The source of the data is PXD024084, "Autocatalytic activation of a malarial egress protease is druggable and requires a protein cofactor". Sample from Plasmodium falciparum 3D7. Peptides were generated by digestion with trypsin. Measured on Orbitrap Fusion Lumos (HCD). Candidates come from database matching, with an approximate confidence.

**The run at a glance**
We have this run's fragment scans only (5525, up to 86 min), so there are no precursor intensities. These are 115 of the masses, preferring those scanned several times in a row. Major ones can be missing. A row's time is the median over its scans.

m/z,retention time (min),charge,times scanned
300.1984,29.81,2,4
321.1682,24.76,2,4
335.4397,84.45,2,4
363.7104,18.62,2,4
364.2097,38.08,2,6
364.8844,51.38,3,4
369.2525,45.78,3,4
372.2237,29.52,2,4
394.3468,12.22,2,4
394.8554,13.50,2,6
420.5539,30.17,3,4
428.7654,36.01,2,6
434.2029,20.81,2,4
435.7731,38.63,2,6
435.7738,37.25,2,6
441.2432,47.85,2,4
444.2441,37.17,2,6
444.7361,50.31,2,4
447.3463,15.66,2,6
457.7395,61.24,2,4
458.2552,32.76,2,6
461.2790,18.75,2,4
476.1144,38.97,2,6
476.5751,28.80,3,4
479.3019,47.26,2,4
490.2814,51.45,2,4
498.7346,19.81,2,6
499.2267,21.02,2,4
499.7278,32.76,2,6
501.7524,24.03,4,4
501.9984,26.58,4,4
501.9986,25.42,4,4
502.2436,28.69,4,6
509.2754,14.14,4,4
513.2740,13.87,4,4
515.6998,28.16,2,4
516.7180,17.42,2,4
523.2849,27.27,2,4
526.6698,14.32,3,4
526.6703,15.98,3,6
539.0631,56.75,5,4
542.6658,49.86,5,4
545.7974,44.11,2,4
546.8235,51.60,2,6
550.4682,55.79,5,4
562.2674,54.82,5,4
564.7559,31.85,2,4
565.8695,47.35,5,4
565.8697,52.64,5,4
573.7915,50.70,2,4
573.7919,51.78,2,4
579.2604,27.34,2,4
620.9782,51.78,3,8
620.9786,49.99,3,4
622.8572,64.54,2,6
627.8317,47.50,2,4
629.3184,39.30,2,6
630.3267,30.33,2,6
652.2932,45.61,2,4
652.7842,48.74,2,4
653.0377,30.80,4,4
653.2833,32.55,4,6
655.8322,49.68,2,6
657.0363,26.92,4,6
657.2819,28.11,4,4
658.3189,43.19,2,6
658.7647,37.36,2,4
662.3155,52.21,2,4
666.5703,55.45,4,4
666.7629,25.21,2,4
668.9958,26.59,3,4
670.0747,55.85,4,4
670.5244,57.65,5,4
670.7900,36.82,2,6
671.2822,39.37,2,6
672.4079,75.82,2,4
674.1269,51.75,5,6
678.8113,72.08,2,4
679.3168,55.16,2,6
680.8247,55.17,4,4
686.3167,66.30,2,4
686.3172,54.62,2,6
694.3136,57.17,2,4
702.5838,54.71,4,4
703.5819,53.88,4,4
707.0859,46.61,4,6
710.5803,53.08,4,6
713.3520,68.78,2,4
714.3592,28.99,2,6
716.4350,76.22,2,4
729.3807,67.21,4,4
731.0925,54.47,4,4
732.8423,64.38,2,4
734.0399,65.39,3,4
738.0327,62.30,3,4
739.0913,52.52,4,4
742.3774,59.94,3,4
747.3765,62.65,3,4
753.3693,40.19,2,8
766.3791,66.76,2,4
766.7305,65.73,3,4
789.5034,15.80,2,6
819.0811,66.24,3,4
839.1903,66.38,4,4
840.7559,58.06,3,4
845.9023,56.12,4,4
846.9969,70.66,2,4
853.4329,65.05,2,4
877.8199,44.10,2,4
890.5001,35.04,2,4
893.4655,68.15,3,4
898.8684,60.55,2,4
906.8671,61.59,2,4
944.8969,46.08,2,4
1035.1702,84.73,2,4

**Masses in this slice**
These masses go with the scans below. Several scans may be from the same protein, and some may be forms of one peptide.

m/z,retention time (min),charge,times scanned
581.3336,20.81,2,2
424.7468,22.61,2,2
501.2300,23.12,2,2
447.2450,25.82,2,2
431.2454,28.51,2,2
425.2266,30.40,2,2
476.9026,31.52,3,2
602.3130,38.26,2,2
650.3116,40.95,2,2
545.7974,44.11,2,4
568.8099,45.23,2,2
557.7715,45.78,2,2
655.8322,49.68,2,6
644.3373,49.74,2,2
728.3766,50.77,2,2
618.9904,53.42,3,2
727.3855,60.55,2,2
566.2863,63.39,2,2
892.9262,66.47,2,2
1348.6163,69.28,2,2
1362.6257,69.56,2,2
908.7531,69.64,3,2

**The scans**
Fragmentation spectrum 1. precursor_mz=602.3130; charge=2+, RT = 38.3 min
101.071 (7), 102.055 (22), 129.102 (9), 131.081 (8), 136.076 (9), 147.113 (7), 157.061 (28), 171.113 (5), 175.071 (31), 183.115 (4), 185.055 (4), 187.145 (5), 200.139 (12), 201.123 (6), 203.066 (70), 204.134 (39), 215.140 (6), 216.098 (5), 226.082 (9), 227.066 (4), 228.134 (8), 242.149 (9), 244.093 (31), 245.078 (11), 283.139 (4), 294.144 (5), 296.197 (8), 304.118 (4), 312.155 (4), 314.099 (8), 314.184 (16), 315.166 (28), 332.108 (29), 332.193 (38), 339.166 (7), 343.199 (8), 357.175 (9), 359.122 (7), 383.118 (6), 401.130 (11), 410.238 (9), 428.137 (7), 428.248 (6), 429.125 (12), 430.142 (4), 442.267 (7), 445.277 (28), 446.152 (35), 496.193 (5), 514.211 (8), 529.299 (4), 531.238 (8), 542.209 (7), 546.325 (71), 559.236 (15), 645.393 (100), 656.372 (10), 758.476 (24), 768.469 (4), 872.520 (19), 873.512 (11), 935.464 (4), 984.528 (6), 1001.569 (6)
Peak annotations:
mz,ion
101.07,imm(Q)
102.06,imm(E)
129.10,y1-H2O
147.11,y1
175.07,a2
183.12,VT-H2O internal
185.06,b2-H2O
187.15,TL-CO internal
200.14,NI-CO internal
201.12,VT internal
203.07,b2
204.13,y2
215.14,TL internal
216.10,EN-CO internal
226.08,EN-H2O internal
227.07,DE-H2O internal
228.13,NI internal
242.15,LQ internal
244.09,EN internal
245.08,DE internal
314.10,b3-H2O
314.18,y3-H2O
315.17,y3-NH3
332.11,b3
332.19,y3
339.17,ENI-H2O internal
343.20,TLQ internal
357.18,ENI internal
359.12,DEN internal
428.14,b4-H2O
428.25,y4-NH3
429.13,b4-NH3
442.27,VTLQ internal
445.28,y4
446.15,b4
529.30,y5-NH3
531.24,a5
542.21,b5-NH3
546.33,y5
559.24,b5
645.39,y6
758.48,y7
872.52,y8
984.53,y9-NH3
1001.57,y9
Call: SDENIVTLQGK [99%]
From: Serine-repeat antigen protein 6 (SERA6, Q9TY96)

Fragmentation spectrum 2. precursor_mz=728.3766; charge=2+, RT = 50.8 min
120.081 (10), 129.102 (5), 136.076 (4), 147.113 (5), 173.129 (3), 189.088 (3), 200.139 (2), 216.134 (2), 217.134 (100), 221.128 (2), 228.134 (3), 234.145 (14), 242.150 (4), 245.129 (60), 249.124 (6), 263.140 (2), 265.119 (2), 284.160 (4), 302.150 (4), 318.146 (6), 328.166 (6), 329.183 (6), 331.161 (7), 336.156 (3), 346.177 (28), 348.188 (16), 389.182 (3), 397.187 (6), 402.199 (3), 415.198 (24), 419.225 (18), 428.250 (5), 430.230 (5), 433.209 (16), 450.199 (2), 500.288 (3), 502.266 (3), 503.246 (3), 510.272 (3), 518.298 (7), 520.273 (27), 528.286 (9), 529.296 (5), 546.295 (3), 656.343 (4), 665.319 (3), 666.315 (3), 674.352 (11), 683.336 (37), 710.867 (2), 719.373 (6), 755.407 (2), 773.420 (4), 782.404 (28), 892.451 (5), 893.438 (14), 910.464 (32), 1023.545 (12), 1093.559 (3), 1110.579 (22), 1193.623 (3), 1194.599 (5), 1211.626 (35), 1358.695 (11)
Peak annotations:
mz,ion
120.08,imm(F)
129.10,y1-H2O
136.08,imm(Y)
147.11,y1
189.09,TS internal
200.14,QV-CO internal
216.13,y2-H2O
217.13,a2
221.13,FT-CO internal
228.13,QV internal
234.15,y2
242.15,IQ internal
245.13,b2
249.12,FT internal
263.14,VY internal
265.12,YT internal
318.15,FTS-H2O internal
328.17,b3-H2O
329.18,SIQ internal
331.16,y3-NH3
336.16,FTS internal
346.18,b3
348.19,y3
402.20,y4-NH3
415.20,b4-H2O
419.23,y4
428.25,SIQV internal
430.23,TSIQ internal
433.21,b4
450.20,YTAN internal
502.27,y5-H2O
503.25,y5-NH3
518.30,a5
520.27,y5
528.29,b5-H2O
546.30,b5
656.34,b6-H2O
665.32,y6-H2O
666.32,y6-NH3
674.35,b6
683.34,y6
719.37,precursor-H2O^2+
755.41,b7-H2O
773.42,b7
782.40,y7
892.45,y8-H2O
893.44,y8-NH3
910.46,y8
1023.55,y9
1093.56,y10-NH3
1110.58,y10
1193.62,y11-H2O
1194.60,y11-NH3
1211.63,y11
1358.70,y12
Call: PFTSIQVYTANSK [99%]
From: Serine-repeat antigen protein 6 (SERA6, Q9TY96)

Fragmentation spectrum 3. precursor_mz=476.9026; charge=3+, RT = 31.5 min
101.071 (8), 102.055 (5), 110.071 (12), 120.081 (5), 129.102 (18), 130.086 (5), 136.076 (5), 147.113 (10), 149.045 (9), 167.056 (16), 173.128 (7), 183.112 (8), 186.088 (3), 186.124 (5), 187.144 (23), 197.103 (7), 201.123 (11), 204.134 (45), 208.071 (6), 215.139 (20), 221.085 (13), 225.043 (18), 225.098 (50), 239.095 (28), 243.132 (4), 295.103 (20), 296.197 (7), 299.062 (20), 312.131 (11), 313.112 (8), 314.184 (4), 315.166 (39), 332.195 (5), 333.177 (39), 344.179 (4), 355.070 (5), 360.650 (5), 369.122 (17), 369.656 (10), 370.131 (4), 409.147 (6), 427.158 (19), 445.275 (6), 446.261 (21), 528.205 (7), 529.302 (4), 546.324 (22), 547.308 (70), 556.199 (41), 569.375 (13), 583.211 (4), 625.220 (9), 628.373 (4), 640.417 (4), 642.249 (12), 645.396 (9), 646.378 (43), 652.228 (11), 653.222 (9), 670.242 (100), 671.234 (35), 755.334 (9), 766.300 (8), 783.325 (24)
Peak annotations:
mz,ion
102.06,imm(E)
110.07,imm(H)
129.10,y1-H2O
130.09,y1-NH3
147.11,y1
173.13,VT-CO internal
183.11,VT-H2O internal
186.12,y2-H2O
187.14,TL-CO internal
197.10,a2
201.12,VT internal
204.13,y2
215.14,TL internal
225.10,b2
243.13,LQ[Deamidated] internal
312.13,b3
315.17,y3-H2O
333.18,y3
344.18,TLQ[Deamidated] internal
409.15,b4-H2O
427.16,b4
446.26,y4
528.21,a5
529.30,y5-H2O
547.31,y5
556.20,b5
642.25,a6
646.38,y6
652.23,b6-H2O
653.22,b6-NH3
670.24,b6
755.33,a7
766.30,b7-NH3
783.33,b7
Call: SHSDENIVTLQ[Deamidated]GK [98%]
From: Serine-repeat antigen protein 6 (SERA6, Q9TY96)

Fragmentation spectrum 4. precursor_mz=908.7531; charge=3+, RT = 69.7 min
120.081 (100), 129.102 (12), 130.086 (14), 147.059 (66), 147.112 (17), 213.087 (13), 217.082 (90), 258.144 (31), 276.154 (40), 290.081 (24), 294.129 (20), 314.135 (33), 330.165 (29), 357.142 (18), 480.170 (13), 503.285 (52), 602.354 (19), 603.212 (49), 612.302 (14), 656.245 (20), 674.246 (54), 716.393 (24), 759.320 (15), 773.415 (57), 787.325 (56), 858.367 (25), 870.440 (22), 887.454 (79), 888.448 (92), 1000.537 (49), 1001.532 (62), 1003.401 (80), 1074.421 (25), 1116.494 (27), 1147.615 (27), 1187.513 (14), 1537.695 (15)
Peak annotations: -
Call: no reliable match

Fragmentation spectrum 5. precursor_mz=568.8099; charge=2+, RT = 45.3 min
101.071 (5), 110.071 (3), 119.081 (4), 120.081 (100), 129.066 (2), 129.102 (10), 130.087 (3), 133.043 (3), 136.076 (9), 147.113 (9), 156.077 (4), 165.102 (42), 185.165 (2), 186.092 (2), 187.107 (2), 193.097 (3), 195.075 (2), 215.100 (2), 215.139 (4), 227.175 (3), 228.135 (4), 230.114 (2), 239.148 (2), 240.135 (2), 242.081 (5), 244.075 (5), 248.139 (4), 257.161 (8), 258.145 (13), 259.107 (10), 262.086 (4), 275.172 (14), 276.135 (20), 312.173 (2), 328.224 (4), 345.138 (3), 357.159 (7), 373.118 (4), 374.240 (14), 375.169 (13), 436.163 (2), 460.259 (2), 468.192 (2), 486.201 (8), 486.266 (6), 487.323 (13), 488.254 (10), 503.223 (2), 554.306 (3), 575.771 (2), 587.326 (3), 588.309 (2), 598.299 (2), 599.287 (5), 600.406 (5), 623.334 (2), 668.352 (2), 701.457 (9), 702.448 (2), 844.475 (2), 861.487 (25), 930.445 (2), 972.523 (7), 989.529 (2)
Peak annotations:
mz,ion
101.07,imm(Q)
120.08,imm(F)
129.10,y1-H2O
130.09,y1-NH3
133.04,imm(C(cam))
147.11,y1
215.14,TL internal
227.18,LL internal
228.14,VQ internal
244.08,C[Carbamidomethyl]T-H2O internal
248.14,a2
257.16,y2-H2O
258.15,y2-NH3
259.11,b2-NH3
262.09,C[Carbamidomethyl]T internal
275.17,y2
276.14,b2
328.22,TLL internal
357.16,C[Carbamidomethyl]TL-H2O internal
374.24,y3
375.17,C[Carbamidomethyl]TL internal
436.16,b3
486.27,y8-H2O^2+
487.32,y4
488.25,C[Carbamidomethyl]TLL internal
600.41,y5
701.46,y6
861.49,y7
972.52,y8-NH3
Call: FQC[Carbamidomethyl]TLLVQK [99%]
From: Serine-repeat antigen protein 6 (SERA6, Q9TY96)

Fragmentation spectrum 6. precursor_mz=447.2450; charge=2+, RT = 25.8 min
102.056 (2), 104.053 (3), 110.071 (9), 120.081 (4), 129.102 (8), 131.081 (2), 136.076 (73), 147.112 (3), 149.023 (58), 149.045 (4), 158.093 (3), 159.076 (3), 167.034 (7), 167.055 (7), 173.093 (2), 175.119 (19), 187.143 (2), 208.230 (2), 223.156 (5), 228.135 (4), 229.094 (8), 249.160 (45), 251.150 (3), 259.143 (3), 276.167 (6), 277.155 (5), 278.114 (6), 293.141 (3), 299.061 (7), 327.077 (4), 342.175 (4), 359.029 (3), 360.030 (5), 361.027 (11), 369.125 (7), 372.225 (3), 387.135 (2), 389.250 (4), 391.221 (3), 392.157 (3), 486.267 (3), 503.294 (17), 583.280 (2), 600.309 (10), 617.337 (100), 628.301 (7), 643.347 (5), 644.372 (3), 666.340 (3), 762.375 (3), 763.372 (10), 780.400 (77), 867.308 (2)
Peak annotations:
mz,ion
136.08,imm(Y)
158.09,y1-NH3
175.12,y1
228.14,NL internal
229.09,NN internal
249.16,a2
259.14,b2-H2O
276.17,y2
277.16,b2
278.11,YN internal
342.18,NNL internal
372.23,y3-NH3
389.25,y3
392.16,YNN internal
486.27,y4-NH3
503.29,y4
600.31,b5-H2O
617.34,y5
763.37,y6-NH3
780.40,y6
Call: IYNNLTR [99%]
From: Serine-repeat antigen protein 6 (SERA6, Q9TY96)

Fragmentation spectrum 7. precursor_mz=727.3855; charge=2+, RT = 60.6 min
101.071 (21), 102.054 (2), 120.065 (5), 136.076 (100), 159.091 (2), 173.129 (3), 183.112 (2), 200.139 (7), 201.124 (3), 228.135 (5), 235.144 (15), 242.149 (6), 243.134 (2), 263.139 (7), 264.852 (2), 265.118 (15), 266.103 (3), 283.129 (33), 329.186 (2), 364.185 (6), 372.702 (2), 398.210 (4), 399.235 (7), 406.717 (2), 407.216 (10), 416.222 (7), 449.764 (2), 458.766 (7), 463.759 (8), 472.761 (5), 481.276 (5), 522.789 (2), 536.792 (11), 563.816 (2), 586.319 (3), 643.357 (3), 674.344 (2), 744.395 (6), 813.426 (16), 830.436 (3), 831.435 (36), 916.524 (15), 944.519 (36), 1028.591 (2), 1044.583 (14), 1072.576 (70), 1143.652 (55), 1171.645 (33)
Peak annotations:
mz,ion
101.07,imm(Q)
102.05,y1-H2O
120.07,y1
136.08,imm(Y)
173.13,SI-CO internal
183.11,SI-H2O internal
200.14,QV-CO internal
201.12,SI internal
228.14,QV internal
235.14,VY-CO internal
242.15,IQ internal
243.13,b2
263.14,VY internal
265.12,y2-H2O
283.13,y2
364.19,y3-H2O
372.70,b6^2+
399.24,b3
407.22,b7-H2O^2+
416.22,b7^2+
463.76,b8-H2O^2+
472.76,b8^2+
536.79,b9^2+
586.32,b10^2+
643.36,b5
744.40,b6
813.43,b7-H2O
831.44,b7
916.52,a8
944.52,b8
1044.58,a9
1072.58,b9
1143.65,a10
1171.65,b10
Call: LERPFTSIQVYT [99%]
From: Serine-repeat antigen protein 6 (SERA6, Q9TY96)

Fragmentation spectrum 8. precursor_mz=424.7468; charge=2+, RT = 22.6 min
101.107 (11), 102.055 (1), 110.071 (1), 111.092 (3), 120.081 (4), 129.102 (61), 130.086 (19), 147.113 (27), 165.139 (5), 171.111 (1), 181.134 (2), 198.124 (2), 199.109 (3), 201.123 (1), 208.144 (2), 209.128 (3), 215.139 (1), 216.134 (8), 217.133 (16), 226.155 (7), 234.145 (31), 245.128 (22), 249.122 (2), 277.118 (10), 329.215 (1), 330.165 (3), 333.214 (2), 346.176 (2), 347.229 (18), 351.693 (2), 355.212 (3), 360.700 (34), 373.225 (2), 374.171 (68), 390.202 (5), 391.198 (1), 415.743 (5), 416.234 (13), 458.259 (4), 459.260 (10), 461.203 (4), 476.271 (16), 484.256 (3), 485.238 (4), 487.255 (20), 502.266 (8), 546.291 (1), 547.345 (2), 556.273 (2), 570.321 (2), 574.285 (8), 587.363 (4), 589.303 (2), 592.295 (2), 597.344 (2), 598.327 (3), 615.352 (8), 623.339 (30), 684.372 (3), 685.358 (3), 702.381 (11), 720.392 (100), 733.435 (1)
Peak annotations:
mz,ion
101.11,a1
102.06,imm(E)
120.08,imm(F)
129.10,y1-H2O
130.09,y1-NH3
147.11,y1
201.12,IS internal
208.14,b2-H2O
209.13,b2-NH3
216.13,y2-H2O
217.13,PF-CO internal
226.16,b2
234.15,y2
245.13,PF internal
249.12,FE-CO internal
277.12,FE internal
329.22,y3-H2O
330.17,EIS internal
347.23,y3
351.69,b6^2+
355.21,b3-H2O
360.70,y6^2+
373.23,b3
374.17,PFE internal
390.20,FEI internal
415.74,precursor-H2O^2+
416.23,precursor-NH3^2+
458.26,y4-H2O
476.27,y4
484.26,b4-H2O
485.24,b4-NH3
487.26,PFEI internal
502.27,b4
574.29,PFEIS internal
597.34,b5-H2O
598.33,b5-NH3
615.35,b5
623.34,y5
684.37,b6-H2O
685.36,b6-NH3
702.38,b6
720.39,y6
Call: KPFEISK [99%]
From: Serine-repeat antigen protein 6 (SERA6, Q9TY96)

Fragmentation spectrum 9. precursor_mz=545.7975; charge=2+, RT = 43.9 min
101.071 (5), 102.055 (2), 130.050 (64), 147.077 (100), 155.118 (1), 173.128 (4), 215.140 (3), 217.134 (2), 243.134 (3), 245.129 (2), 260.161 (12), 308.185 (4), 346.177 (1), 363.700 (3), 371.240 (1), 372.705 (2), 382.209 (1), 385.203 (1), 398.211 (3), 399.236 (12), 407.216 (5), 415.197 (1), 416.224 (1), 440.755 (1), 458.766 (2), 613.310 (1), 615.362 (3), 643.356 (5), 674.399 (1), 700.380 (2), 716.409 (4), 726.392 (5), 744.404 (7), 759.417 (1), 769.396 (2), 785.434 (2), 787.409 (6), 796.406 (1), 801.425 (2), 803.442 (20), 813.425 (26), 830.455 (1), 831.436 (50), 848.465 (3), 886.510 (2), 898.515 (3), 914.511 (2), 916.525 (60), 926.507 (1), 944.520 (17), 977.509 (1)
Compared with scan 7, the neutral mass is about 363.18 Da lighter. Recurring here: that scan's b2, b3, b5, b6, b6^2+, b7, b7^2+ and b8.
Peak annotations:
mz,ion
101.07,imm(Q)
102.06,imm(E)
130.05,y1-NH3
147.08,y1
215.14,a2
217.13,PF-CO internal
243.13,b2
245.13,PF internal
260.16,y2
346.18,PFT internal
363.70,b6-H2O^2+
371.24,a3
372.71,b6^2+
382.21,b3-NH3
399.24,b3
407.22,b7-H2O^2+
416.22,b7^2+
615.36,a5
643.36,b5
716.41,a6
726.39,b6-H2O
744.40,b6
803.44,a7
813.43,b7-H2O
830.46,y7-H2O
831.44,b7
848.47,y7
916.53,a8
926.51,b8-H2O
944.52,b8
977.51,y8
Call: LERPFTSIQ [99%]
From: Serine-repeat antigen protein 6 (SERA6, Q9TY96)

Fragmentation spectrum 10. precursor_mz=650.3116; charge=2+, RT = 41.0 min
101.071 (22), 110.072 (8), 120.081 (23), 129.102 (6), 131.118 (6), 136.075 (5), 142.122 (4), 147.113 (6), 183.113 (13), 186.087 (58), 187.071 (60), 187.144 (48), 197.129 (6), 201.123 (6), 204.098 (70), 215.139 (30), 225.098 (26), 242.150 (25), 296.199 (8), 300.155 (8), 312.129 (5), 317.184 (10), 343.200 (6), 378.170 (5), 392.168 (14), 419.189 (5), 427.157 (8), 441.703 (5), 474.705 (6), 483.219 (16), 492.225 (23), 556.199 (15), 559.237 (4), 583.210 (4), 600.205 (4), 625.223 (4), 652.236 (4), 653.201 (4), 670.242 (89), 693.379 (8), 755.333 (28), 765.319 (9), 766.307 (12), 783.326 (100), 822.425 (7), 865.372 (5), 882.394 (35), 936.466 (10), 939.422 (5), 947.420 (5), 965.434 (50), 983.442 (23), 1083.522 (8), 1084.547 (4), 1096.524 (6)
Compared with scan 3, this peptide measures about 129.08 Da lighter. Recurring here: that scan's b2, b3, b4, b5, b6 and b7. Shifted by that mass: that scan's y3 to 204.10 (y2 here), y4 to 317.18 (y3 here).
Peak annotations:
mz,ion
101.07,imm(Q)
110.07,imm(H)
183.11,VT-H2O internal
186.09,y2-H2O
187.07,y2-NH3
187.14,TL-CO internal
197.13,TL-H2O internal
201.12,VT internal
204.10,y2
215.14,TL internal
225.10,b2
242.15,LQ internal
300.16,y3-NH3
312.13,b3
317.18,y3
343.20,TLQ internal
392.17,b7^2+
427.16,b4
441.70,b8^2+
483.22,b9-H2O^2+
492.23,b9^2+
556.20,b5
652.24,b6-H2O
670.24,b6
755.33,a7
765.32,b7-H2O
766.31,b7-NH3
783.33,b7
865.37,b8-NH3
882.39,b8
965.43,b9-H2O
983.44,b9
1096.52,b10
Call: SHSDENIVTLQG [99%]
From: Serine-repeat antigen protein 6 (SERA6, Q9TY96)

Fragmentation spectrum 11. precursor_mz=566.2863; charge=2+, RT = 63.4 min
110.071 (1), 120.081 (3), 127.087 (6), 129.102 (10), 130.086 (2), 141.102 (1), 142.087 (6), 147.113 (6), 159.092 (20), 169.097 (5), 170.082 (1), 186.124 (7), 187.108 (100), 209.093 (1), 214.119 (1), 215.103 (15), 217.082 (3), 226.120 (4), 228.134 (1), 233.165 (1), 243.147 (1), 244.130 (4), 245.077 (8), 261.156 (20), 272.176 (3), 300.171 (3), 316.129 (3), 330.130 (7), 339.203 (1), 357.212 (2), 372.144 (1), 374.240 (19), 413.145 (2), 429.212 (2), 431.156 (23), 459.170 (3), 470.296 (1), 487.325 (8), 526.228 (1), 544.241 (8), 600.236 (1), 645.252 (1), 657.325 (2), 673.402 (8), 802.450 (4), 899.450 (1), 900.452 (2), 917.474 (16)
Peak annotations:
mz,ion
129.10,y1-H2O
130.09,y1-NH3
147.11,y1
159.09,imm(W)
187.11,a2
215.10,b2
217.08,DE-CO internal
228.13,LN internal
243.15,y2-H2O
244.13,y2-NH3
245.08,DE internal
261.16,y2
272.18,WI-CO internal
300.17,WI internal
316.13,EW internal
330.13,b3
357.21,y3-NH3
374.24,y3
413.15,DEW-H2O internal
429.21,EWI internal
431.16,DEW internal
459.17,b4
470.30,y4-NH3
487.33,y4
544.24,DEWI internal
645.25,b5
673.40,y5
802.45,y6
900.45,y7-NH3
917.47,y7
Call: N[Deamidated]VDEWILNK [98%]
From: Serine-repeat antigen protein 6 (SERA6, Q9TY96)

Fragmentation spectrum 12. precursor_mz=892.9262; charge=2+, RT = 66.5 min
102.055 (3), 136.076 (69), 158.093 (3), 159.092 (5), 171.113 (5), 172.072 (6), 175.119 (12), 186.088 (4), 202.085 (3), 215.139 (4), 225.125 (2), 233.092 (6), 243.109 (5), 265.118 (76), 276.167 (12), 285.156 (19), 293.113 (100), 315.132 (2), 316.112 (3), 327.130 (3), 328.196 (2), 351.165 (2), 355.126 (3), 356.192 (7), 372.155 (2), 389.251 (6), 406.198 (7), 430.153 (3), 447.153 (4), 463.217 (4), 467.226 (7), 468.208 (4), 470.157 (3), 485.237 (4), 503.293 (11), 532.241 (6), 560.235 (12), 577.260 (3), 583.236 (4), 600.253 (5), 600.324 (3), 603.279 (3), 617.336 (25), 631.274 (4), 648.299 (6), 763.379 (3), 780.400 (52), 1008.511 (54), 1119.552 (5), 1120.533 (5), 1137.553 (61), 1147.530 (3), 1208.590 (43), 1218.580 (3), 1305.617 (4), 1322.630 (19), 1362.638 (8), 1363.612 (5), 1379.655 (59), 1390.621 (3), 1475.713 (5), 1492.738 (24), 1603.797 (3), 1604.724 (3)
Relative to scan 6, the neutral mass is about 891.36 Da heavier. Shared peaks include scan 6's y1, y2, y3, y4, y5 and y6.
Peak annotations:
mz,ion
102.06,imm(E)
136.08,imm(Y)
158.09,y1-NH3
171.11,LG internal
172.07,GN internal
175.12,y1
186.09,NA internal
215.14,LT internal
243.11,GNA internal
265.12,a2
276.17,y2
285.16,LGN internal
293.11,b2
315.13,NAE internal
316.11,AED internal
356.19,LGNA internal
389.25,y3
406.20,b3
463.22,b4
503.29,y4
560.24,b5-NH3
577.26,b5
617.34,y5
631.27,b6-NH3
648.30,b6
763.38,y6-NH3
780.40,y6
1008.51,y8
1119.55,y9-H2O
1120.53,y9-NH3
1137.55,y9
1208.59,y10
1305.62,y11-NH3
1322.63,y11
1362.64,y12-NH3
1379.66,y12
1475.71,y13-NH3
1492.74,y13
Call: YELGNAEDIYNNLTR [99%]
From: Serine-repeat antigen protein 6 (SERA6, Q9TY96)

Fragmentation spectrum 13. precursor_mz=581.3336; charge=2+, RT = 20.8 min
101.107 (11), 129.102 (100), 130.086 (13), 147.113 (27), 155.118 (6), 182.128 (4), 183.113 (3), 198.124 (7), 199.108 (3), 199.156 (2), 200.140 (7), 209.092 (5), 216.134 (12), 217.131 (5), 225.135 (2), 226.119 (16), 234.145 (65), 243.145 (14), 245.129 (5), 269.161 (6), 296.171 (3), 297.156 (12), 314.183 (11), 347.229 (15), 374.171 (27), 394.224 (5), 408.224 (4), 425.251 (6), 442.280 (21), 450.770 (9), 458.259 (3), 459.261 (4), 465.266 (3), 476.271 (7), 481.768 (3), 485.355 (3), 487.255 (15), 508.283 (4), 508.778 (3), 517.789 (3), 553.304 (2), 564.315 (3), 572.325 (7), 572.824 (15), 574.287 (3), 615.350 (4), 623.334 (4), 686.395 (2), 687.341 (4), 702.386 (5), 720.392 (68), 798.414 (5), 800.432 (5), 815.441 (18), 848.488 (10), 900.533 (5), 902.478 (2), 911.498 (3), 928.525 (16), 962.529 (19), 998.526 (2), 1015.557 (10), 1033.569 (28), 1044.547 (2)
Compared with scan 8, this peptide measures about 313.17 Da heavier. The peaks in common include that scan's y1, y2, y3, y4, y5 and y6. Moved by the same mass, divided by the ion's charge: that scan's b3 to 686.40 (b6 here), b4 to 815.44 (b7 here), b5 to 928.53 (b8 here), b6 to 1015.56 (b9 here), b6^2+ to 508.28 (b9^2+ here).
Peak annotations:
mz,ion
101.11,a1
129.10,y1-H2O
130.09,y1-NH3
147.11,y1
182.13,b2-H2O
183.11,b2-NH3
200.14,b2
216.13,y2-H2O
234.15,y2
243.15,NK internal
245.13,PF internal
296.17,b3-H2O
297.16,b3-NH3
314.18,b3
347.23,y3
374.17,PFE internal
408.22,b7^2+
425.25,b4-NH3
442.28,b4
458.26,y4-H2O
476.27,y4
481.77,y8^2+
487.26,PFEI internal
508.28,b9^2+
508.78,y9-NH3^2+
572.33,precursor-H2O^2+
572.82,precursor-NH3^2+
574.29,PFEIS internal
623.33,y5
686.40,b6
702.39,y6-H2O
720.39,y6
798.41,b7-NH3
815.44,b7
848.49,y7
900.53,a8
911.50,b8-NH3
928.53,b8
962.53,y8
998.53,b9-NH3
1015.56,b9
1033.57,y9
Call: KANKPFEISK [99%]
From: Serine-repeat antigen protein 6 (SERA6, Q9TY96)

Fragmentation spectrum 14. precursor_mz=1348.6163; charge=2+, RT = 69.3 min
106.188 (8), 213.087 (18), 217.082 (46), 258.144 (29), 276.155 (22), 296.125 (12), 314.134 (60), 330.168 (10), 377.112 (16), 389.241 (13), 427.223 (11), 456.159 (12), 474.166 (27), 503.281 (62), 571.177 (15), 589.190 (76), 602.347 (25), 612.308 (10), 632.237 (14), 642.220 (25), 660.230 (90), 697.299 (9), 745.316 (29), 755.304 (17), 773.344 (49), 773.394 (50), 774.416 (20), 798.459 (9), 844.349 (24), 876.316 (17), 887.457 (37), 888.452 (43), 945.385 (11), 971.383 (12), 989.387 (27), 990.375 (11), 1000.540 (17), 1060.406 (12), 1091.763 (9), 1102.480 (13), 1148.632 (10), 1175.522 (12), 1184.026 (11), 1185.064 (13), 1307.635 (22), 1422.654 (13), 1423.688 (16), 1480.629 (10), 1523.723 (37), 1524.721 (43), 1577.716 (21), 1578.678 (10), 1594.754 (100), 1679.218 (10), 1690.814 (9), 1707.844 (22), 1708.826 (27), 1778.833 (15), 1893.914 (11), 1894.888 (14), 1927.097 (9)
Peak annotations:
mz,ion
213.09,PD internal
217.08,b2
258.14,y2-H2O
276.16,y2
296.13,PDT-H2O internal
314.13,PDT internal
330.17,b3
377.11,DTC[Carbamidomethyl] internal
389.24,y3
427.22,b4
474.17,PDTC[Carbamidomethyl] internal
503.28,y4
589.19,PDTC[Carbamidomethyl]D internal
602.35,y5
660.23,PDTC[Carbamidomethyl]DA internal
887.46,y8
971.38,b9-H2O
989.39,b9
1000.54,y9
1102.48,b10
1175.52,y21-NH3^2+
1184.03,y21^2+
1307.64,y11
1422.65,y12
1523.72,y13
1524.72,y13 isotope
1577.72,y14-NH3
1594.75,y14
1690.81,y15-NH3
1707.84,y15
1893.91,y17
Call: TDIPDTC[Carbamidomethyl]DAIATDC[Carbamidomethyl]FLNGNVNIEK [99%]
From: Serine-repeat antigen protein 6 (SERA6, Q9TY96)

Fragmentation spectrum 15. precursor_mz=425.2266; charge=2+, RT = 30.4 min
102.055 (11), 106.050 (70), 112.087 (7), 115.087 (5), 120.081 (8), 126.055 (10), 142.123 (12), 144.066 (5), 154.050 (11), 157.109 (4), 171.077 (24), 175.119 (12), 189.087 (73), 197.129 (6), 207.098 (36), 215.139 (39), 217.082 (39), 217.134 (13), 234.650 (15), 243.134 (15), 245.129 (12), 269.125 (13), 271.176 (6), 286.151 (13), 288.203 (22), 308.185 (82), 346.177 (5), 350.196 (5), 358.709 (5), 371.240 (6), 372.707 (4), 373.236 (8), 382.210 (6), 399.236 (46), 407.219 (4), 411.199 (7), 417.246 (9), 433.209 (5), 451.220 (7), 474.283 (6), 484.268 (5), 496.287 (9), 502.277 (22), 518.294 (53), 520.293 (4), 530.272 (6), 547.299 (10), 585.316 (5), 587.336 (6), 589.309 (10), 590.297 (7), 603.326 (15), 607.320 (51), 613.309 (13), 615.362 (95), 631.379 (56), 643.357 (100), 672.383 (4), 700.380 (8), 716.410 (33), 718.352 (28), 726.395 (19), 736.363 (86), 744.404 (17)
Against scan 9, this peptide measures about 241.14 Da lighter. Shared peaks include scan 9's b2, b3, b5, b6 and b6^2+. Shifted by that mass: that scan's y7 to 607.32 (y5 here), y8 to 736.36 (y6 here).
Peak annotations:
mz,ion
102.06,imm(E)
106.05,y1
112.09,imm(R-NH3)
120.08,imm(F)
189.09,y2-H2O
207.10,y2
215.14,a2
217.13,PF-CO internal
243.13,b2
245.13,PF internal
286.15,ER internal
346.18,PFT internal
371.24,a3
372.71,b6^2+
382.21,b3-NH3
399.24,b3
433.21,y4-H2O
451.22,y4
496.29,b4
502.28,RPFT internal
530.27,ERPF internal
589.31,y5-H2O
590.30,y5-NH3
607.32,y5
615.36,a5
643.36,b5
716.41,a6
718.35,y6-H2O
726.40,b6-H2O
736.36,y6
744.40,b6
Call: LERPFTS [99%]
From: Serine-repeat antigen protein 6 (SERA6, Q9TY96)

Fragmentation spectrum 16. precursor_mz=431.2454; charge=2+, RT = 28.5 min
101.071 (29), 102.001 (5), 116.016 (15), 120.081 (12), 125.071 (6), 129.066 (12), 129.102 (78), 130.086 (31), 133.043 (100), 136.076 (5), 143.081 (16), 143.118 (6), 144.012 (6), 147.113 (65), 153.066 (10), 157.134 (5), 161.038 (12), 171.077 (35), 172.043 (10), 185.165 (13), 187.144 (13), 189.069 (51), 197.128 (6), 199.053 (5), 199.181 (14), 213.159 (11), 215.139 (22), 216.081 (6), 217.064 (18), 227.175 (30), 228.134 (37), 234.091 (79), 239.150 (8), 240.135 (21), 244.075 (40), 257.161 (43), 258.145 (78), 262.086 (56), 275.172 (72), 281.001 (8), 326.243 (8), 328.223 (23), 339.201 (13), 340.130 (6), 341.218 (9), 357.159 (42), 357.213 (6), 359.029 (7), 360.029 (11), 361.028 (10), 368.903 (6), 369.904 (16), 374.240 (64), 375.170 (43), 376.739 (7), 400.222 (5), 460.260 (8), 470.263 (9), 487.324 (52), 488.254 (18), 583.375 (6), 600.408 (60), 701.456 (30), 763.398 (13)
Compared with scan 5, this peptide measures about 275.13 Da lighter. The peaks in common include scan 5's y1, y2, y3, y4, y5 and y6.
Peak annotations:
mz,ion
101.07,imm(Q)
129.10,y1-H2O
130.09,y1-NH3
133.04,a1
147.11,y1
185.17,LV-CO internal
187.14,TL-CO internal
197.13,TL-H2O internal
199.18,LL-CO internal
213.16,LV internal
215.14,TL internal
227.18,LL internal
228.13,VQ internal
234.09,a2
244.08,b2-H2O
257.16,y2-H2O
258.15,y2-NH3
262.09,b2
275.17,y2
326.24,LLV internal
328.22,TLL internal
341.22,LVQ internal
357.16,b3-H2O
357.21,y3-NH3
374.24,y3
375.17,b3
460.26,a4
487.32,y4
488.25,b4
600.41,y5
701.46,y6
Call: C[Carbamidomethyl]TLLVQK [99%]
From: Serine-repeat antigen protein 6 (SERA6, Q9TY96)

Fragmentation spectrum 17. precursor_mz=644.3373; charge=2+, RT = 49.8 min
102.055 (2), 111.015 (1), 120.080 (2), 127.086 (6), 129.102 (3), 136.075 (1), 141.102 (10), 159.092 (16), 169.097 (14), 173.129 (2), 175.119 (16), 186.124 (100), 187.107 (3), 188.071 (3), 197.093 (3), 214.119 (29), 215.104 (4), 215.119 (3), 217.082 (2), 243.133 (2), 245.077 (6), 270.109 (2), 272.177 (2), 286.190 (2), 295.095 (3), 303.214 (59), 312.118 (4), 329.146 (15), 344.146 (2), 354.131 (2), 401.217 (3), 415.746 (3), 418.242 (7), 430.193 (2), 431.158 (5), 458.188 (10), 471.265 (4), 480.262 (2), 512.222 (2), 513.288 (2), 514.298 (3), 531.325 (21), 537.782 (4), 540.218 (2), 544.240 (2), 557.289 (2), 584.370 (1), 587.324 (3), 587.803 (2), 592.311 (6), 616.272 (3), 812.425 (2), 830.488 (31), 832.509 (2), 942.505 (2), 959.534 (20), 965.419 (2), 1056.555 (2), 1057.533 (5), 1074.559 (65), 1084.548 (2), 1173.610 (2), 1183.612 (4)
Peak annotations:
mz,ion
102.06,imm(E)
159.09,imm(W)
175.12,y1
186.12,a2
187.11,VD-CO internal
197.09,b2-NH3
214.12,b2
215.10,VD internal
217.08,DE-CO internal
245.08,DE internal
286.19,y2-NH3
303.21,y2
312.12,b3-NH3
329.15,b3
344.15,VDE internal
401.22,y3-NH3
415.75,y6^2+
418.24,y3
430.19,a4
431.16,DEW internal
458.19,b4
471.27,y7-H2O^2+
514.30,y4-NH3
531.33,y4
537.78,y8^2+
544.24,DEWI internal
557.29,b9^2+
587.32,y9^2+
830.49,y6
942.51,y7-NH3
959.53,y7
1056.56,y8-H2O
1057.53,y8-NH3
1074.56,y8
Call: NVDEWILN[Deamidated]KR [99%]
From: Serine-repeat antigen protein 6 (SERA6, Q9TY96)

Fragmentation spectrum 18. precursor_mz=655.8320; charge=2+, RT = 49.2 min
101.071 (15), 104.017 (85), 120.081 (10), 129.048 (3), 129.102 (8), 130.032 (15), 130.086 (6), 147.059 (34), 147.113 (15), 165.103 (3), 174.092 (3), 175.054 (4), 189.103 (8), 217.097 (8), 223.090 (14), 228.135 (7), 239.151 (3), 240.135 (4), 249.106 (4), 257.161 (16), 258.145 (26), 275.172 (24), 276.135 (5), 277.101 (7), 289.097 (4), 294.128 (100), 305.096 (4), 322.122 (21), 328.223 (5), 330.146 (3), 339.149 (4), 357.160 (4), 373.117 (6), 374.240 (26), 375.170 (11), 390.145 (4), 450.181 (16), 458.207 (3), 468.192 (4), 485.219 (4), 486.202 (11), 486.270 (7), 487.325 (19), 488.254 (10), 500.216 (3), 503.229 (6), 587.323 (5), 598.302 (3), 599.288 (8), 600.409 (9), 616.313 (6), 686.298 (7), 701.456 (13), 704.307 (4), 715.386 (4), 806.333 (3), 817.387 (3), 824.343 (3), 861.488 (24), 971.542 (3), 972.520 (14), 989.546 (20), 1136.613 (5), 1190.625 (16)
Against scan 5, the neutral mass is about 174.04 Da heavier. Recurring here: that scan's y1, y2, y3, y4, y5, y6 and y7. Moved by the same mass: that scan's b2 to 450.18 (b3 here).
Peak annotations:
mz,ion
101.07,imm(Q)
120.08,imm(F)
129.10,y1-H2O
130.09,y1-NH3
147.06,a1
147.11,y1
228.14,VQ internal
257.16,y2-H2O
258.15,y2-NH3
275.17,y2
276.14,FQ internal
289.10,QC[Carbamidomethyl] internal
294.13,a2
322.12,b2
328.22,TLL internal
357.16,C[Carbamidomethyl]TL-H2O internal
374.24,y3
375.17,C[Carbamidomethyl]TL internal
390.15,QC[Carbamidomethyl]T internal
450.18,b3
486.27,y8-H2O^2+
487.33,y4
488.25,C[Carbamidomethyl]TLL internal
503.23,QC[Carbamidomethyl]TL internal
600.41,y5
701.46,y6
806.33,b6-H2O
824.34,b6
861.49,y7
971.54,y8-H2O
972.52,y8-NH3
989.55,y8
1136.61,y9
Call: C[Propionamide]FQC[Carbamidomethyl]TLLVQK [90%]
From: Serine-repeat antigen protein 6 (SERA6, Q9TY96)

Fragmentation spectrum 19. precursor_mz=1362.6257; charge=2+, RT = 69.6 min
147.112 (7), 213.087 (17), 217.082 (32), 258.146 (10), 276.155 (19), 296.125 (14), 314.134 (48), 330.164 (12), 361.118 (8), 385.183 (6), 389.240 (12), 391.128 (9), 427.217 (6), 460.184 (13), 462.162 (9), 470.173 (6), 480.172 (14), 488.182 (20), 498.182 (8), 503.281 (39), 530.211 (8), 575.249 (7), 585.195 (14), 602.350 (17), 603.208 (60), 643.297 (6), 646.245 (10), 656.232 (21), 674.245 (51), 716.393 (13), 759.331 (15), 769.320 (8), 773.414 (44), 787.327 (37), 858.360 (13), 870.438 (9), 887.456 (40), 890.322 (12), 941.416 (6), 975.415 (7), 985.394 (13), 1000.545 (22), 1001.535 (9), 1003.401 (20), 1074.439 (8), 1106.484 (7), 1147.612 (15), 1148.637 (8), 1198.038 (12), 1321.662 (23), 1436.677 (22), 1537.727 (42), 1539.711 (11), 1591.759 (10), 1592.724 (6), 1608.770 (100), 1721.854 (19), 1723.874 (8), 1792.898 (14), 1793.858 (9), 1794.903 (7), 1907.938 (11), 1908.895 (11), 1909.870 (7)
Peak annotations: -
Call: not identified

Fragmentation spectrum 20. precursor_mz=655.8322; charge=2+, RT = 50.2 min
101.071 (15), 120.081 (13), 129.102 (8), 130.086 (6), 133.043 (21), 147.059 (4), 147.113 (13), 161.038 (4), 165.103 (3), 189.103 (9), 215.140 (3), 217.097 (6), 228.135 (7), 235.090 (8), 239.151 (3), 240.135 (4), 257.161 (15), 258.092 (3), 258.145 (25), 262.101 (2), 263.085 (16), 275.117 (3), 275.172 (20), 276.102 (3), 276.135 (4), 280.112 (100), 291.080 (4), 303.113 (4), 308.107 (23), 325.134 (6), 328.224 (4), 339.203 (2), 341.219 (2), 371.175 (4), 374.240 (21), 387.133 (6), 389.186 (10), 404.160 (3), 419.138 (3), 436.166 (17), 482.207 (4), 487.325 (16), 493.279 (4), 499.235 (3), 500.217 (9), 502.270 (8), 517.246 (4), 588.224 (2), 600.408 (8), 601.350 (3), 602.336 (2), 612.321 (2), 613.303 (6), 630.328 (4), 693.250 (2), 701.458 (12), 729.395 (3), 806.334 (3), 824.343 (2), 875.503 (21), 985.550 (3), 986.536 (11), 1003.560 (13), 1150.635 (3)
The same precursor as scan 18. A modification may sit on another residue here, which would move the fragments between the two sites. The peaks in common include scan 18's b6, y1, y2, y3, y4, y5 and y6.
Peak annotations:
mz,ion
101.07,imm(Q)
120.08,imm(F)
129.10,y1-H2O
130.09,y1-NH3
133.04,a1
147.11,y1
215.14,TL internal
228.14,VQ internal
257.16,y2-H2O
258.09,C[Propionamide]T-H2O internal
258.15,y2-NH3
275.12,QC[Propionamide]-CO internal
275.17,y2
276.10,C[Propionamide]T internal
276.14,FQ internal
280.11,a2
303.11,QC[Propionamide] internal
308.11,b2
328.22,TLL internal
341.22,LVQ internal
371.18,C[Propionamide]TL-H2O internal
374.24,y3
389.19,C[Propionamide]TL internal
404.16,QC[Propionamide]T internal
419.14,b3-NH3
436.17,b3
487.33,y4
493.28,y8-H2O^2+
502.27,C[Propionamide]TLL internal
517.25,QC[Propionamide]TL internal
600.41,y5
693.25,b5-H2O
701.46,y6
806.33,b6-H2O
824.34,b6
875.50,y7
985.55,y8-H2O
986.54,y8-NH3
1003.56,y8
1150.64,y9
Call: C[Carbamidomethyl]FQC[Propionamide]TLLVQK [90%]
From: Serine-repeat antigen protein 6 (SERA6, Q9TY96)

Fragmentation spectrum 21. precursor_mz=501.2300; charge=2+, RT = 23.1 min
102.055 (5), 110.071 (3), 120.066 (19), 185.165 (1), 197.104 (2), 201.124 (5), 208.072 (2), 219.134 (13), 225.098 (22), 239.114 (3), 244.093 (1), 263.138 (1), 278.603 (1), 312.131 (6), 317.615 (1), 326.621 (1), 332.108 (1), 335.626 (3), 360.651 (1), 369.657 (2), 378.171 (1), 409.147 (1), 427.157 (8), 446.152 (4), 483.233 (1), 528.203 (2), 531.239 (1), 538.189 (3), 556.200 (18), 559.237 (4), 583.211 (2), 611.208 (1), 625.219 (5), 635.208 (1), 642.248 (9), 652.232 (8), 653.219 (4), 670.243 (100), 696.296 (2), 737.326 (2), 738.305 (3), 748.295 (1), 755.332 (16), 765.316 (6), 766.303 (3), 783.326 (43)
Against scan 10, the neutral mass is about 298.16 Da lighter. Recurring here: scan 10's b2, b3, b4, b5, b6 and b7.
Peak annotations:
mz,ion
102.06,y1-H2O
110.07,imm(H)
120.07,y1
197.10,a2
201.12,y2-H2O
219.13,y2
225.10,b2
244.09,EN internal
278.60,b5^2+
312.13,b3
326.62,b6-H2O^2+
332.11,SDE internal
335.63,b6^2+
409.15,b4-H2O
427.16,b4
446.15,SDEN internal
528.20,a5
538.19,b5-H2O
556.20,b5
642.25,a6
652.23,b6-H2O
653.22,b6-NH3
670.24,b6
755.33,a7
765.32,b7-H2O
766.30,b7-NH3
783.33,b7
Call: SHSDENIVT [99%]
From: Serine-repeat antigen protein 6 (SERA6, Q9TY96)

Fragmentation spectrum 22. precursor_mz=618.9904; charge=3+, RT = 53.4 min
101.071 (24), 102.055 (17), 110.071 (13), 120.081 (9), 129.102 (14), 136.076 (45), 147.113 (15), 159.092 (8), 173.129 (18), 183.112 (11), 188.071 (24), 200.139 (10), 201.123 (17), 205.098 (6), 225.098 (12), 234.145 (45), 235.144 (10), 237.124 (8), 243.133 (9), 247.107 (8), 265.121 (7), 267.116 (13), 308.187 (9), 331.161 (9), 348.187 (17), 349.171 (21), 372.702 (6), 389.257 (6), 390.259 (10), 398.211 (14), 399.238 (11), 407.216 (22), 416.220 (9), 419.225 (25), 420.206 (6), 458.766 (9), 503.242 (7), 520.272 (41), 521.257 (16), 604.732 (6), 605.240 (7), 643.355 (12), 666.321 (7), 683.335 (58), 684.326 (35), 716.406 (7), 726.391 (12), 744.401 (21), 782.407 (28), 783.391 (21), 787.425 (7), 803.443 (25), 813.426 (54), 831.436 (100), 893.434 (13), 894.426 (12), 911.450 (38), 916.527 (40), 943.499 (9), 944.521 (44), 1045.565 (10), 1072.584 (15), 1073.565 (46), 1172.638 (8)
Against scan 2, this peptide measures about 399.21 Da heavier. Recurring here: that scan's y1, y2, y3, y4, y5, y6 and y7. Moved by the same mass: scan 2's b6 to 1073.57 (b9 here), b7 to 1172.64 (b10 here).
Peak annotations:
mz,ion
102.06,imm(E)
120.08,imm(F)
129.10,y1-H2O
136.08,imm(Y)
147.11,y1
173.13,SI-CO internal
183.11,SI-H2O internal
201.12,SI internal
234.15,y2
237.12,YT-CO internal
243.13,b2
247.11,YT-H2O internal
265.12,YT internal
331.16,y3-NH3
348.19,y3
372.70,b6^2+
399.24,b3
407.22,b7-H2O^2+
416.22,b7^2+
419.23,y4
503.24,y5-NH3
520.27,y5
643.36,b5
683.34,y6
716.41,a6
726.39,b6-H2O
744.40,b6
782.41,y7
803.44,a7
813.43,b7-H2O
831.44,b7
893.43,y8-H2O
894.43,y8-NH3
911.45,y8
916.53,a8
944.52,b8
1045.57,a9
1073.57,b9
1172.64,b10
Call: LERPFTSIQ[Deamidated]VYTANSK [95%]
From: Serine-repeat antigen protein 6 (SERA6, Q9TY96)

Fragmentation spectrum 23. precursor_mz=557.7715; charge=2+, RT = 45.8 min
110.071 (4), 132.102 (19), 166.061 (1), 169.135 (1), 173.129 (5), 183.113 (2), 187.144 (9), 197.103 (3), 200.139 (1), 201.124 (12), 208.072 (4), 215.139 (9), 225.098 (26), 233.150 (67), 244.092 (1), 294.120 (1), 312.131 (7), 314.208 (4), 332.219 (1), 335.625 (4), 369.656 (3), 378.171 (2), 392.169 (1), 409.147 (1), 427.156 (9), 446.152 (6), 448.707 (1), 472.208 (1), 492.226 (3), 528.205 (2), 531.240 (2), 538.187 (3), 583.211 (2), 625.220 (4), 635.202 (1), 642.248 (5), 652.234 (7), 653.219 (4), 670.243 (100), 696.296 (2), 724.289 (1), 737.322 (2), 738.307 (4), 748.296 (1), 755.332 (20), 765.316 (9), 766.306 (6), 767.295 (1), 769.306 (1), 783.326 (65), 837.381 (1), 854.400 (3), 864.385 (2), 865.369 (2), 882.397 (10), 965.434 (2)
Relative to scan 21, the neutral mass is about 113.08 Da heavier. Shared peaks include that scan's b2, b3, b4, b6, b6^2+ and b7. Shifted by that mass: that scan's y1 to 233.15 (y2 here), y2 to 332.22 (y3 here).
Peak annotations:
mz,ion
110.07,imm(H)
132.10,y1
173.13,VT-CO internal
183.11,VT-H2O internal
197.10,a2
201.12,VT internal
215.14,y2-H2O
225.10,b2
233.15,y2
244.09,EN internal
294.12,b3-H2O
312.13,b3
314.21,y3-H2O
332.22,y3
335.63,b6^2+
392.17,b7^2+
409.15,b4-H2O
427.16,b4
446.15,SDEN internal
492.23,b9^2+
538.19,b5-H2O
642.25,a6
652.23,b6-H2O
653.22,b6-NH3
670.24,b6
755.33,a7
765.32,b7-H2O
766.31,b7-NH3
783.33,b7
854.40,a8
864.39,b8-H2O
865.37,b8-NH3
882.40,b8
965.43,b9-H2O
Call: SHSDENIVTL [99%]
From: Serine-repeat antigen protein 6 (SERA6, Q9TY96)

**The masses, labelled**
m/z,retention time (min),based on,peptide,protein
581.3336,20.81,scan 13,KANKPFEISK,SERA6
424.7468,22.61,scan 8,KPFEISK,SERA6
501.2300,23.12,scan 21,SHSDENIVT,SERA6
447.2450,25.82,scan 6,IYNNLTR,SERA6
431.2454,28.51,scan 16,C[Carbamidomethyl]TLLVQK,SERA6
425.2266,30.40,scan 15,LERPFTS,SERA6
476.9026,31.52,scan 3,SHSDENIVTLQ[Deamidated]GK,SERA6
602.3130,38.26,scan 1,SDENIVTLQGK,SERA6
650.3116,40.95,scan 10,SHSDENIVTLQG,SERA6
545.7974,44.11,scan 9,LERPFTSIQ,SERA6
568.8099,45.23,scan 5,FQC[Carbamidomethyl]TLLVQK,SERA6
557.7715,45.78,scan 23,SHSDENIVTL,SERA6
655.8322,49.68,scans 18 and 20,C[Carbamidomethyl]FQC[Propionamide]TLLVQK,SERA6
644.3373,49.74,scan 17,NVDEWILN[Deamidated]KR,SERA6
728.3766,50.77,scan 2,PFTSIQVYTANSK,SERA6
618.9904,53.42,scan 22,LERPFTSIQ[Deamidated]VYTANSK,SERA6
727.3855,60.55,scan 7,LERPFTSIQVYT,SERA6
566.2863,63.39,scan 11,N[Deamidated]VDEWILNK,SERA6
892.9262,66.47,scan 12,YELGNAEDIYNNLTR,SERA6
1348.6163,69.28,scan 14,TDIPDTC[Carbamidomethyl]DAIATDC[Carbamidomethyl]FLNGNVNIEK,SERA6
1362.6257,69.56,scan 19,unknown,-
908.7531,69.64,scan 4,unknown,-

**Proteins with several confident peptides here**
- Scans 1, 2, 3, 5, 6, 7, 8, 9, 10, 11, 12, 13, 14, 15, 16, 17, 18, 20, 21, 22 and 23: 20 peptides of Serine-repeat antigen protein 6 (SERA6, Q9TY96). These scans cover residues 282-297, 310-343, 394-403, 438-452, 456-468 and 478-487 of its 1031 residues.